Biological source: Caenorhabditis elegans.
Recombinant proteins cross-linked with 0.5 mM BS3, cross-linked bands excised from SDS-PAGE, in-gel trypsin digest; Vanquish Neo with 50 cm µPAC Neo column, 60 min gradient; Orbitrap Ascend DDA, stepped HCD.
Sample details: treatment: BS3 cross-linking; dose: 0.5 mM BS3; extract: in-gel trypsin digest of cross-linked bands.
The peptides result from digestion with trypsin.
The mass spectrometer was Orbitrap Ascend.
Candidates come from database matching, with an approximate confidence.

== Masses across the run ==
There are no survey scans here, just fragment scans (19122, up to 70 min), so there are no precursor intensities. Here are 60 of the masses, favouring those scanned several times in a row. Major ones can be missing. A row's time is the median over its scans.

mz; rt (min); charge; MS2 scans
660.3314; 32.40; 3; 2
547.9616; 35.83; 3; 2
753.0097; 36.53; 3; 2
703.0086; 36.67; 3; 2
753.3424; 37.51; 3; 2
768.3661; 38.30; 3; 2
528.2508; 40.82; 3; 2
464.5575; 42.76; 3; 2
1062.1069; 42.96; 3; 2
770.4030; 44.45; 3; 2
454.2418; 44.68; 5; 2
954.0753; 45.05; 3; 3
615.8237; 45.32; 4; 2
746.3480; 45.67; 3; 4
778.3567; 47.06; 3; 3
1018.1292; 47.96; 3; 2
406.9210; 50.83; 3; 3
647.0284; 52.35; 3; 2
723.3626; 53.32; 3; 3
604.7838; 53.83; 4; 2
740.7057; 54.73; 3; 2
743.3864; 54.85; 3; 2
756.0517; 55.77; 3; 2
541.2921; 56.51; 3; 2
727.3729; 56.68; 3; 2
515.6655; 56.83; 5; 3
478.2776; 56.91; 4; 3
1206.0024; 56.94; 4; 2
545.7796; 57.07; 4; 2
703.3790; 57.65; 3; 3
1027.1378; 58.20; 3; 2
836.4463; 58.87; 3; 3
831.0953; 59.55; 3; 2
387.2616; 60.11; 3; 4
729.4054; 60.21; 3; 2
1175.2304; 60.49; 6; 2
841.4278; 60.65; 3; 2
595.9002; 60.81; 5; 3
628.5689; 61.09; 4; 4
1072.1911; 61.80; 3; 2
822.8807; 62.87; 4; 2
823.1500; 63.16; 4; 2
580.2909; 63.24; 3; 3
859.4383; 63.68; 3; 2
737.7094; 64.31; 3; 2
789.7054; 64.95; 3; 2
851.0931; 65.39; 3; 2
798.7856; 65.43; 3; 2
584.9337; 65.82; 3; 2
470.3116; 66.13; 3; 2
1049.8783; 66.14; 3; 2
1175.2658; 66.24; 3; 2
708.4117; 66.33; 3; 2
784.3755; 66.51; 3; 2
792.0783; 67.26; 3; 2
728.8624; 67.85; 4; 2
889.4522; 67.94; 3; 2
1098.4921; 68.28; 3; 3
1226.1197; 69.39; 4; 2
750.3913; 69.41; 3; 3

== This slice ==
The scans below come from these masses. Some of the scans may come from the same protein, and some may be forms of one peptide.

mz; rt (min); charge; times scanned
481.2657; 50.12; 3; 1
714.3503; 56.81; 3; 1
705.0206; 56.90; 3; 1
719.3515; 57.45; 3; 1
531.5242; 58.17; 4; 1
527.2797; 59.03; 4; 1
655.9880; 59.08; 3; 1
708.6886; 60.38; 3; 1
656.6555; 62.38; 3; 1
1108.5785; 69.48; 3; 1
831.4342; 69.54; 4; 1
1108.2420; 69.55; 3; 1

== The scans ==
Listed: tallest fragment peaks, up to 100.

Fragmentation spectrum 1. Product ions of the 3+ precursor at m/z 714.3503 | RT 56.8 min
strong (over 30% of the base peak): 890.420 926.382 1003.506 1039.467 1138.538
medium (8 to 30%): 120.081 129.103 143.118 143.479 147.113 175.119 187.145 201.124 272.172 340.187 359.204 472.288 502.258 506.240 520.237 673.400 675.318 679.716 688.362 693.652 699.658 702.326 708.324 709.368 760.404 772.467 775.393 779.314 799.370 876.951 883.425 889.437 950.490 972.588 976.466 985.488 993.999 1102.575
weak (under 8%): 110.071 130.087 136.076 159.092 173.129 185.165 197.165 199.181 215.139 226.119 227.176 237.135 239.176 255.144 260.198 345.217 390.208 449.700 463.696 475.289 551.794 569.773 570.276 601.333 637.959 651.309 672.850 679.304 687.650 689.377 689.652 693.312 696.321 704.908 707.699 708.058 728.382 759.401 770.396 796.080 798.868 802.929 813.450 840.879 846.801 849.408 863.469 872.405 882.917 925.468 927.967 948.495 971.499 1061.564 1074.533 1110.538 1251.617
Proposed sequence: RSWM(ox)SDFIVLN(deam)SSESLPR (fairly high, 85%); RSW(ox)MSDFIVLN(deam)SSESLPR (very low, 15%)
The peaks do not settle the modification site.
Source protein: Condensin complex subunit dpy-26 (dpy-26, G5EGE9)
Marked peaks under the best match: 120.081 imm F, 159.092 imm W, 173.129 internal SL-CO, 175.119 y1, 201.124 internal SL, 255.144 y2-NH3, 272.172 y2, 463.696 b7++, 472.288 y4, 502.258 y9++, 520.237 b8++, 551.794 y10++, 569.773 b9++, 601.333 y5, 675.318 b11-NH3++, 688.362 y6, 775.393 y7, 779.314 b6, 872.405 y8-H2O, 890.420 y8, 926.382 b7, 985.488 y9-H2O, 1003.506 y9, 1039.467 b8, 1074.533 b9-CH4SO, 1102.575 y10, 1110.538 a9, 1138.538 b9, 1251.617 b10

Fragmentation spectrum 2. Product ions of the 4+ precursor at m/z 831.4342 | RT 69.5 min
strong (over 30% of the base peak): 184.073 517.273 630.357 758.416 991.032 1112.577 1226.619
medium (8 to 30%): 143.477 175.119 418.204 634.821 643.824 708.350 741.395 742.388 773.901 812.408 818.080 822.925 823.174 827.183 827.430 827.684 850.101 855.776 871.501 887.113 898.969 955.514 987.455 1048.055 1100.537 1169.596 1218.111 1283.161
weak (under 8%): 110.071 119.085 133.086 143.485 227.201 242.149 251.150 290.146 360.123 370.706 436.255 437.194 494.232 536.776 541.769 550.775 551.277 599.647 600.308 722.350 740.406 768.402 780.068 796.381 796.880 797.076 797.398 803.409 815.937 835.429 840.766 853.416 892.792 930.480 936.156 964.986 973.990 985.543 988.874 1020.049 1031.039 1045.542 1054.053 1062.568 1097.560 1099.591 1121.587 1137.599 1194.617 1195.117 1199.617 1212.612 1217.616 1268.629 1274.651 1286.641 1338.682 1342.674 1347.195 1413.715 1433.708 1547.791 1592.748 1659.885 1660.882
Proposed sequence: no peptide assigned

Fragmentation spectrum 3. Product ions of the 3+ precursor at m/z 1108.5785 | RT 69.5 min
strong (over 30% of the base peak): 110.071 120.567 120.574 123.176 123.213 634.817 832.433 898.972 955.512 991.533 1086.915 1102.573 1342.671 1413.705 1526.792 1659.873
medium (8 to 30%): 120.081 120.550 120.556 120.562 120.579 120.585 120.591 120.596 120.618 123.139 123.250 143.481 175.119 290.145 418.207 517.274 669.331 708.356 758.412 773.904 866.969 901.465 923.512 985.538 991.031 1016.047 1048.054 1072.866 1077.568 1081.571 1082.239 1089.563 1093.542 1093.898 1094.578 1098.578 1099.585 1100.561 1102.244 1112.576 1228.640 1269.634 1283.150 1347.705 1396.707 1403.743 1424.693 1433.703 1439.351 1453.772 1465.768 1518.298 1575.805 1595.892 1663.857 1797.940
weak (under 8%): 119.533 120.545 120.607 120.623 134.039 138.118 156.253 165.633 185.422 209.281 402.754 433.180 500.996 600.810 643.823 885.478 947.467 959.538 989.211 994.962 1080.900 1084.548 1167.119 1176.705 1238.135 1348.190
Proposed sequence: (carb)-MGETVRPSSIVSFLLHIANENNLQIVQDR (very low, 30%)
Source protein: Condensin complex subunit dpy-26 (dpy-26, G5EGE9), if the peptide is right
Marked peaks: 110.071 imm H, 120.081 imm F, 175.119 y1, 290.145 y2, 418.207 y3, 517.274 y4, 600.810 b11++, 758.412 y6, 832.433 y14++, 985.538 y8, 991.533 b18++, 1081.571 y9-H2O, 1099.585 y9, 1102.573 precursor-H2O+++, 1228.640 y10, 1269.634 b12-H2O, 1342.671 y11, 1347.705 b24++, 1396.707 y12-NH3, 1413.705 y12, 1453.772 b26++, 1526.792 y13, 1663.857 y14, 1797.940 b16

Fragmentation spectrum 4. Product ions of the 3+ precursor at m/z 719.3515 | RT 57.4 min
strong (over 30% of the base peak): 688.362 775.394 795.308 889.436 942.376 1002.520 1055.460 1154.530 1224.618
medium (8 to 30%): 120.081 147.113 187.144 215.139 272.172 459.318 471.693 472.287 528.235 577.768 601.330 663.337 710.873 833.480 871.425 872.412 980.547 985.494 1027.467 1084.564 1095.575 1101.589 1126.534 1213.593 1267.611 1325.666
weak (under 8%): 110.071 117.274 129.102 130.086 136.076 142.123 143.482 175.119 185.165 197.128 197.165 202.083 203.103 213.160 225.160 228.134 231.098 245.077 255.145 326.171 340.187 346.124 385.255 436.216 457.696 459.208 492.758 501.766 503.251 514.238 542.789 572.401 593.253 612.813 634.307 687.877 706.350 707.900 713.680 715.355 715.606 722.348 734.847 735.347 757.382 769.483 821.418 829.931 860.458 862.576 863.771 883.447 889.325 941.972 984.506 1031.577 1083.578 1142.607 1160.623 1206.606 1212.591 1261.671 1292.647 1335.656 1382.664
Relative to scan 1, this peptide measures about 15.00 Da heavier. Recurring here: that scan's y1, y2, y4, y5, y6 and y7.
Proposed sequence: RSWM(diox)SDFIVLNSSESLPR (low, 50%); RSW(diox)MSDFIVLNSSESLPR (very low, 35%)
The peaks do not settle the modification site.
Source protein: Condensin complex subunit dpy-26 (dpy-26, G5EGE9)
Marked peaks under the best match: 120.081 imm F, 175.119 y1, 185.165 internal IV-CO, 202.083 internal NS, 213.160 internal IV, 228.134 y4-NH3++, 255.145 y2-NH3, 272.172 y2, 385.255 y3, 436.216 y8-H2O++, 471.693 b7++, 472.287 y4, 492.758 y9-H2O++, 501.766 y9++, 528.235 b8++, 542.789 y10-NH3++, 577.768 b9++, 593.253 b4, 601.330 y5, 634.307 b10++, 688.362 y6, 713.680 precursor-NH3+++, 734.847 b12++, 735.347 b12++ isotope, 757.382 y7-H2O, 775.394 y7, 795.308 b6, 871.425 y8-H2O, 872.412 y8-NH3, 889.436 y8, 942.376 b7, 984.506 y9-H2O, 985.494 y9-NH3, 1002.520 y9, 1027.467 a8, 1055.460 b8, 1083.578 y10-H2O, 1084.564 y10-NH3, 1101.589 y10, 1126.534 a9, 1154.530 b9, 1267.611 b10

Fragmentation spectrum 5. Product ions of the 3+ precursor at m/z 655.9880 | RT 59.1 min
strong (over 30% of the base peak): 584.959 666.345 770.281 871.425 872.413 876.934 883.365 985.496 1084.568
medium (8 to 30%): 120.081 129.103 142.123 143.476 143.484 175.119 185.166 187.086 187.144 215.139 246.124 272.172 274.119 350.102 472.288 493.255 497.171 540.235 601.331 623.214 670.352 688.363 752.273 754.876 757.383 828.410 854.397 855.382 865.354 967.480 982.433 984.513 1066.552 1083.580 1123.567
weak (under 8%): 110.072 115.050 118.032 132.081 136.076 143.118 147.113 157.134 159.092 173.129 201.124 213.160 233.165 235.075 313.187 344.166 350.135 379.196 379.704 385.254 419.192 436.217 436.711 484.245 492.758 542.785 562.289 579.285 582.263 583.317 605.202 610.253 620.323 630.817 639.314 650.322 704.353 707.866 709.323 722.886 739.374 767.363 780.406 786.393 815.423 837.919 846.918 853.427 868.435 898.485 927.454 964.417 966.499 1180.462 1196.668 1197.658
Relative to scan 1, this peptide measures about 175.09 Da lighter. Shared peaks include scan 1's y1, y2, y4, y5 and y6.
Proposed sequence: SWM(ox)SDFIVLNS(-h2o)SESLPR (medium, 70%); SWM(ox)SDFIVLNSS(-h2o)ESLPR (very low, 15%)
The peaks do not settle the modification site.
Source protein: Condensin complex subunit dpy-26 (dpy-26, G5EGE9)
Marked peaks under the best match: 120.081 imm F, 159.092 imm W, 175.119 y1, 246.124 a2, 272.172 y2, 274.119 b2, 350.102 internal M(ox)SD, 350.135 internal SDF, 379.196 y7++, 385.254 y3, 436.217 y8++, 472.288 y4, 484.245 y9-NH3++, 492.758 y9++, 497.171 internal M(ox)SDF, 583.317 y5-H2O, 601.331 y5, 605.202 b5-H2O, 623.214 b5, 670.352 y6-H2O, 688.363 y6, 739.374 y7-H2O, 752.273 b6-H2O, 757.383 y7, 770.281 b6, 837.919 y15-H2O++, 846.918 y15++, 854.397 y8-NH3, 865.354 b7-H2O, 871.425 y8, 883.365 b7, 964.417 b8-H2O, 966.499 y9-H2O, 967.480 y9-NH3, 982.433 b8, 984.513 y9, 1066.552 y10-NH3, 1083.580 y10, 1196.668 y11

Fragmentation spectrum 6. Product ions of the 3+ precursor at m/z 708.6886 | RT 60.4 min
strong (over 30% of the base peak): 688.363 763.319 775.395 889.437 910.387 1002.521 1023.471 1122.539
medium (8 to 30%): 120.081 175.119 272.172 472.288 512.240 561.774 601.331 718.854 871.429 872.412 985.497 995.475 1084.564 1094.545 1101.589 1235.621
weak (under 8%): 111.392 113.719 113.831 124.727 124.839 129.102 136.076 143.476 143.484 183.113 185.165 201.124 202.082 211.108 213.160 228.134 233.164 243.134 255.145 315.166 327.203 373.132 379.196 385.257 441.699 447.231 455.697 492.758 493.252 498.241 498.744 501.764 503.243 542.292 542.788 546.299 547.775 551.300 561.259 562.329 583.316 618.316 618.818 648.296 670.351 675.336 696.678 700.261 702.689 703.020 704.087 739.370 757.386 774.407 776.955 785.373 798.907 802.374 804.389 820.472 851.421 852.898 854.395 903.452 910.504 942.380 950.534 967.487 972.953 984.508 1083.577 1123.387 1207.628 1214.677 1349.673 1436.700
Against scan 1, the neutral mass is about 16.99 Da lighter. Recurring here: scan 1's y1, y2, y4, y5, y6 and y7.
Proposed sequence: RSWMSDFIVLNSSESLPR (high, 99%)
Source protein: Condensin complex subunit dpy-26 (dpy-26, G5EGE9)
Marked peaks: 120.081 imm F, 175.119 y1, 183.113 internal SL-H2O, 185.165 internal IV-CO, 201.124 internal SL, 202.082 internal NS, 213.160 internal IV, 228.134 y4-NH3++, 255.145 y2-NH3, 272.172 y2, 315.166 internal LNS, 327.203 internal VLN, 379.196 y7-H2O++, 385.257 y3, 455.697 b7++, 472.288 y4, 492.758 y9-H2O++, 493.252 y9-NH3++, 501.764 y9++, 512.240 b8++, 542.292 y10-H2O++, 542.788 y10-NH3++, 551.300 y10++, 561.259 b4, 561.774 b9++, 583.316 y5-H2O, 601.331 y5, 618.316 b10++, 618.818 b10++ isotope, 648.296 b5, 670.351 y6-H2O, 675.336 b11++, 688.363 y6, 702.689 precursor-H2O+++, 703.020 precursor-NH3+++, 718.854 b12++, 757.386 y7-H2O, 763.319 b6, 775.395 y7, 871.429 y8-H2O, 872.412 y8-NH3, 889.437 y8, 910.387 b7, 984.508 y9-H2O, 985.497 y9-NH3, 995.475 a8, 1002.521 y9, 1023.471 b8, 1083.577 y10-H2O, 1084.564 y10-NH3, 1094.545 a9, 1101.589 y10, 1122.539 b9, 1207.628 a10, 1214.677 y11, 1235.621 b10, 1349.673 b11, 1436.700 b12

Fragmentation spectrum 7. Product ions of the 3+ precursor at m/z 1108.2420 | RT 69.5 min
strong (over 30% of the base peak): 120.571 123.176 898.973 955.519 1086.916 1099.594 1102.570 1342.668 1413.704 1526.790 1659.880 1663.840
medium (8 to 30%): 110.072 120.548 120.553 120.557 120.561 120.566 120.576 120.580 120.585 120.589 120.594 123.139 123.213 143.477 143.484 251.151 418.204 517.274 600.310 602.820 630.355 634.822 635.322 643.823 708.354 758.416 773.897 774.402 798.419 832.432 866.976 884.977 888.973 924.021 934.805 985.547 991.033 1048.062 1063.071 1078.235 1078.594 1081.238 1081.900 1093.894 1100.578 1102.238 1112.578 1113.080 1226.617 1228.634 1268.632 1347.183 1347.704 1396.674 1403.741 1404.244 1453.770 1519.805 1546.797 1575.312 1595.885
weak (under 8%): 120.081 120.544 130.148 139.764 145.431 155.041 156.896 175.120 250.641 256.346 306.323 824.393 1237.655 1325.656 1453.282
Proposed sequence: none found

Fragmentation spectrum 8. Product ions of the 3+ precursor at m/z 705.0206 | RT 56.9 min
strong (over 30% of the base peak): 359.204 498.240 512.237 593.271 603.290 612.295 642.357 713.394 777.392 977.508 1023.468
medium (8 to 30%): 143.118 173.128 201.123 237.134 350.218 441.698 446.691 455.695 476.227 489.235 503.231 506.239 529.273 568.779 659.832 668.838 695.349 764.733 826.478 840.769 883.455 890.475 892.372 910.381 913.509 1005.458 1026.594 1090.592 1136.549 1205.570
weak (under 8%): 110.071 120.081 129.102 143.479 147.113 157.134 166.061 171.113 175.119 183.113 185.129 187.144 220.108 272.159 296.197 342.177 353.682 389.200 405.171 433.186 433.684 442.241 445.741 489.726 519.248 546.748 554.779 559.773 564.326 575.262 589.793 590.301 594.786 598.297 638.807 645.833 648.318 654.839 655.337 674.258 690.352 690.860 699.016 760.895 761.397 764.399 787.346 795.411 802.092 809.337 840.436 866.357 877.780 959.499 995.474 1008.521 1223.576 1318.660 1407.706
Proposed sequence: VHINGC(triox)HTLLSLALSM(ox)PSR (fairly high, 85%)
Source protein: Condensin complex subunit dpy-26 (dpy-26, G5EGE9)
Marked peaks: 110.071 imm H, 157.134 internal LA-CO, 173.128 internal LS-CO, 175.119 y1, 183.113 internal LS-H2O, 185.129 internal LA, 201.123 internal LS, 237.134 b2, 272.159 internal SLA, 342.177 y3-NH3, 350.218 b3, 353.682 y6++, 359.204 y3, 389.200 y7++, 405.171 b7++, 442.241 y4-CH4SO, 445.741 y8++, 446.691 b8-H2O++, 455.695 b8++, 503.231 b9-H2O++, 506.239 y4, 512.237 b9++, 529.273 y5-CH4SO, 559.773 b10-H2O++, 568.779 b10++, 575.262 y5-H2O, 593.271 y5, 603.290 b11-H2O++, 612.295 b11++, 642.357 y6-CH4SO, 659.832 b12-H2O++, 668.838 b12++, 695.349 b13-H2O++, 699.016 precursor-H2O+++, 713.394 y7-CH4SO, 760.895 b14++, 761.397 b14++ isotope, 777.392 y7, 795.411 b15-H2O++, 809.337 b7, 826.478 y8-CH4SO, 890.475 y8, 892.372 b8-H2O, 910.381 b8, 913.509 y9-CH4SO, 959.499 y9-H2O, 977.508 y9, 995.474 a9, 1005.458 b9-H2O, 1023.468 b9, 1026.594 y10-CH4SO, 1090.592 y10, 1136.549 b10, 1205.570 b11-H2O, 1223.576 b11, 1318.660 b12-H2O, 1407.706 b13

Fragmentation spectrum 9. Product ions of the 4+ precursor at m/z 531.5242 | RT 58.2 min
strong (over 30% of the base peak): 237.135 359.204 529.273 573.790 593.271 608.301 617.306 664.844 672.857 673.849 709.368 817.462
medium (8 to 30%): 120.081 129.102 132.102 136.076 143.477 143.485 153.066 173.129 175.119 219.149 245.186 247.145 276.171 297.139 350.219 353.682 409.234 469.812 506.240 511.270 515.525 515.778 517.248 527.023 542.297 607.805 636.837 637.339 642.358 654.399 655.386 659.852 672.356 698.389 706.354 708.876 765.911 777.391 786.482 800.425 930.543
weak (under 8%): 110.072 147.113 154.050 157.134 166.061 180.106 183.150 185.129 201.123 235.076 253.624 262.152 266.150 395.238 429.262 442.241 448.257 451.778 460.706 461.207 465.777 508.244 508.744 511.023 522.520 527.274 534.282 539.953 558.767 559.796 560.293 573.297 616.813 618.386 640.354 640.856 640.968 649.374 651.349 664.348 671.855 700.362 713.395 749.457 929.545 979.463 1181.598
Against scan 8, this peptide measures about 10.03 Da heavier. The peaks in common include that scan's b2, b3, y1, y3, y4, y5, y6++ and y7. Moved by the same mass, divided by the ion's charge: that scan's b8++ to 460.706, b9++ to 517.248, b10++ to 573.790, b11++ to 617.306, b12++ to 673.849.
Proposed sequence: VHIN(deam)GC(cam)HTLLSLALSM(ox)PSR (fairly high, 90%)
Source protein: Condensin complex subunit dpy-26 (dpy-26, G5EGE9)
Marked peaks: 110.072 imm H, 157.134 internal LA-CO, 173.129 internal LS-CO, 175.119 y1, 180.106 y3++, 185.129 internal LA, 201.123 internal LS, 235.076 internal SM(ox), 237.135 b2, 253.624 y4++, 262.152 y2, 297.139 y5++, 350.219 b3, 353.682 y6++, 359.204 y3, 442.241 y4-CH4SO, 460.706 b8++, 461.207 b8++ isotope, 506.240 y4, 508.244 b9-H2O++, 508.744 b9-H2O++ isotope, 515.525 precursor-CH4SO++++, 515.778 precursor-CH4SO++++ isotope, 517.248 b9++, 527.023 precursor-H2O++++, 527.274 precursor-H2O++++ isotope, 529.273 y5-CH4SO, 539.953 b15+++, 573.790 b10++, 593.271 y5, 608.301 b11-H2O++, 617.306 b11++, 642.358 y6-CH4SO, 664.844 b12-H2O++, 673.849 b12++, 700.362 b13-H2O++, 706.354 y6, 709.368 b13++, 713.395 y7-CH4SO, 765.911 b14++, 777.391 y7, 800.425 b15-H2O++

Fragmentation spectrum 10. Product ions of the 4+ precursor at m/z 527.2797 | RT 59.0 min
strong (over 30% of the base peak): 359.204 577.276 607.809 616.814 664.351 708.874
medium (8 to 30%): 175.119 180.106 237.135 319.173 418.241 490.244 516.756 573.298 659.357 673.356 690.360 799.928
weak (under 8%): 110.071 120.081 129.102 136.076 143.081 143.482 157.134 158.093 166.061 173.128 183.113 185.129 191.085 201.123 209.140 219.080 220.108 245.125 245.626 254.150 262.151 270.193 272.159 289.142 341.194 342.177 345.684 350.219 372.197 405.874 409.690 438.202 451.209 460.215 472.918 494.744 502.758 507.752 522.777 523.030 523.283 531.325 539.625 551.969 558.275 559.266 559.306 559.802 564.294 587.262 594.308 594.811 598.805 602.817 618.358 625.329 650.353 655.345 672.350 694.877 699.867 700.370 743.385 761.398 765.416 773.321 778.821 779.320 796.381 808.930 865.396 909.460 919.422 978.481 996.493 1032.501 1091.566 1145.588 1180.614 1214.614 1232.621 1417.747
Relative to scan 8, this peptide measures about 6.95 Da lighter. Recurring here: scan 8's b2, b3, y1 and y3.
Proposed sequence: VHINGC(cam)HTLLSLALSMPSR (high, 99%)
Source protein: Condensin complex subunit dpy-26 (dpy-26, G5EGE9)
Marked peaks: 110.071 imm H, 157.134 internal LA-CO, 158.093 y1-NH3, 173.128 internal LS-CO, 175.119 y1, 180.106 y3++, 183.113 internal LS-H2O, 185.129 internal LA, 191.085 internal SM-CO, 201.123 internal LS, 209.140 a2, 219.080 internal SM, 237.135 b2, 245.125 y2-NH3, 245.626 y4++, 254.150 internal SLA-H2O, 262.151 y2, 272.159 internal SLA, 289.142 y5++, 341.194 y3-H2O, 342.177 y3-NH3, 345.684 y6++, 350.219 b3, 359.204 y3, 372.197 y7-H2O++, 409.690 b7++, 451.209 b8-H2O++, 460.215 b8++, 472.918 b13+++, 490.244 y4, 507.752 b9-H2O++, 516.756 b9++, 522.777 precursor-H2O++++, 523.030 precursor-H2O++++ isotope, 523.283 precursor-H2O++++ 2nd isotope, 539.625 b15+++, 559.266 y5-H2O, 564.294 b10-H2O++, 573.298 b10++, 577.276 y5, 607.809 b11-H2O++, 616.814 b11++, 664.351 b12-H2O++, 672.350 y6-H2O, 673.356 b12++, 690.360 y6, 699.867 b13-H2O++, 700.370 b13-H2O++ isotope, 708.874 b13++, 743.385 y7-H2O, 761.398 y7, 765.416 b14++, 799.928 b15-H2O++, 808.930 b15++, 919.422 b8, 1032.501 b9, 1145.588 b10, 1214.614 b11-H2O, 1232.621 b11

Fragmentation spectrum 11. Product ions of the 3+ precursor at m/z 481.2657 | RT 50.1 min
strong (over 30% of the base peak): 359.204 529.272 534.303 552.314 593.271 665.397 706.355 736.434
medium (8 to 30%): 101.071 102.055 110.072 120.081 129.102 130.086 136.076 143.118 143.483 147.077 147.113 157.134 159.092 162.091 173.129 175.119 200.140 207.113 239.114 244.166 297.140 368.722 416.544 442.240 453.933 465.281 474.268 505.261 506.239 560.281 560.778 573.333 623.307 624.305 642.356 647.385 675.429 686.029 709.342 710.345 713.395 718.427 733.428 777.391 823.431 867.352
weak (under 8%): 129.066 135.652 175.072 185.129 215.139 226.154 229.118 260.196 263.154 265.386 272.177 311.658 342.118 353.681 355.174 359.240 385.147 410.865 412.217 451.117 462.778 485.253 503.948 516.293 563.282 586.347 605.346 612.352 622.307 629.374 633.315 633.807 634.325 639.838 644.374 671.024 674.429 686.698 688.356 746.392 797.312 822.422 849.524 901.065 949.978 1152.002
Compared with scan 8, this peptide measures about 671.26 Da lighter. Shared peaks include scan 8's y1, y3, y4, y5, y6++ and y7. Shifted by that mass: that scan's b8 to 239.114 (b2 here), b10 to 465.281 (b4 here), b11 to 552.314 (b5 here), b13 to 736.434 (b7 here).
Proposed sequence: HTLLSLALSM(ox)PSR (high, 99%)
Source protein: Condensin complex subunit dpy-26 (dpy-26, G5EGE9)
Marked peaks: 110.072 imm H, 157.134 internal LA-CO, 175.119 y1, 185.129 internal LA, 215.139 internal TL, 239.114 b2, 297.140 y5++, 353.681 y6++, 359.204 y3, 368.722 b7++, 442.240 y4-CH4SO, 465.281 b4, 506.239 y4, 529.272 y5-CH4SO, 534.303 b5-H2O, 552.314 b5, 593.271 y5, 642.356 y6-CH4SO, 647.385 b6-H2O, 665.397 b6, 706.355 y6, 713.395 y7-CH4SO, 718.427 b7-H2O, 736.434 b7, 777.391 y7, 849.524 b8

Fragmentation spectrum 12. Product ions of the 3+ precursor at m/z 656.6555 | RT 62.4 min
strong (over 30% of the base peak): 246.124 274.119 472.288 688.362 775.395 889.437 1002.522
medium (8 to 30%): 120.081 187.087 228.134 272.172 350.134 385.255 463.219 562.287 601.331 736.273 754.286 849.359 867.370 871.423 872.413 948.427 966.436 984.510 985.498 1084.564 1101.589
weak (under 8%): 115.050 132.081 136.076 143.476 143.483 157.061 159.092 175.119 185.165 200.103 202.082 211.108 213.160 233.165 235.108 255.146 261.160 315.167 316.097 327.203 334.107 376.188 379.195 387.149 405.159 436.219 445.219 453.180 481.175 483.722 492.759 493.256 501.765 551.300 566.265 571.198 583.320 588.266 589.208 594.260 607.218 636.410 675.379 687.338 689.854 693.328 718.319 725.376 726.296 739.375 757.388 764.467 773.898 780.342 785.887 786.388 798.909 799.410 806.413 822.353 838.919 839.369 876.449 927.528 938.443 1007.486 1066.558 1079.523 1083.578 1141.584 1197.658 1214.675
Against scan 6, the neutral mass is about 156.10 Da lighter. Recurring here: scan 6's y6, y7, y8, y9, y9++, y10, y10++ and y11. Shifted by that mass: scan 6's b4 to 405.159 (b3 here), b6 to 607.218 (b5 here), b7 to 754.286 (b6 here), b8 to 867.370 (b7 here), b9 to 966.436 (b8 here).
Proposed sequence: SWMSDFIVLNSSESLPR (high, 99%)
Source protein: Condensin complex subunit dpy-26 (dpy-26, G5EGE9)
Marked peaks: 120.081 imm F, 159.092 imm W, 175.119 y1, 185.165 internal IV-CO, 202.082 internal NS, 213.160 internal IV, 228.134 y4-NH3++, 233.165 internal FI-CO, 246.124 a2, 255.146 y2-NH3, 261.160 internal FI, 272.172 y2, 274.119 b2, 315.167 internal LNS, 316.097 internal MSD-H2O, 327.203 internal VLN, 334.107 internal MSD, 350.134 internal SDF, 376.188 internal DFI, 379.195 y7-H2O++, 385.255 y3, 387.149 b3-H2O, 405.159 b3, 436.219 y8-H2O++, 445.219 y8++, 463.219 internal SDFI, 472.288 y4, 481.175 internal MSDF, 492.759 y9-H2O++, 493.256 y9-NH3++, 501.765 y9++, 551.300 y10++, 583.320 y5-H2O, 589.208 b5-H2O, 601.331 y5, 607.218 b5, 688.362 y6, 726.296 a6, 736.273 b6-H2O, 754.286 b6, 757.388 y7-H2O, 773.898 y14-NH3++, 775.395 y7, 838.919 y15-H2O++, 849.359 b7-H2O, 867.370 b7, 871.423 y8-H2O, 872.413 y8-NH3, 889.437 y8, 938.443 a8, 948.427 b8-H2O, 966.436 b8, 984.510 y9-H2O, 985.498 y9-NH3, 1002.522 y9, 1079.523 b9, 1083.578 y10-H2O, 1084.564 y10-NH3, 1101.589 y10, 1197.658 y11-NH3, 1214.675 y11

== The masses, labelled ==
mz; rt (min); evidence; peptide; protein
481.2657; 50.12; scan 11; HTLLSLALSM(ox)PSR; dpy-26
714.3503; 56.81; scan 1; RSWM(ox)SDFIVLN(deam)SSESLPR (site uncertain); dpy-26
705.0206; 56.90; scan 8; VHINGC(triox)HTLLSLALSM(ox)PSR; dpy-26
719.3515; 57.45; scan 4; RSWM(diox)SDFIVLNSSESLPR (site uncertain); dpy-26
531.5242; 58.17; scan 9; VHIN(deam)GC(cam)HTLLSLALSM(ox)PSR; dpy-26
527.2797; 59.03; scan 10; VHINGC(cam)HTLLSLALSMPSR; dpy-26
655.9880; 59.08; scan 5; SWM(ox)SDFIVLNS(-h2o)SESLPR (site uncertain); dpy-26
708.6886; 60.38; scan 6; RSWMSDFIVLNSSESLPR; dpy-26
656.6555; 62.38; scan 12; SWMSDFIVLNSSESLPR; dpy-26
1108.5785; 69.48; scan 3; (carb)-MGETVRPSSIVSFLLHIANENNLQIVQDR (only a guess); dpy-26, if the peptide is right
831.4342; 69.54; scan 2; unassigned; -
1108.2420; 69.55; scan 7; unassigned; -

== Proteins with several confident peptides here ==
- Scans 1, 4, 5, 6, 8, 9, 10, 11 and 12: 4 peptides of Condensin complex subunit dpy-26 (dpy-26, G5EGE9). These scans cover residues 1124-1142 and 1174-1191 of its 1263 residues. Scan 3 may belong here too.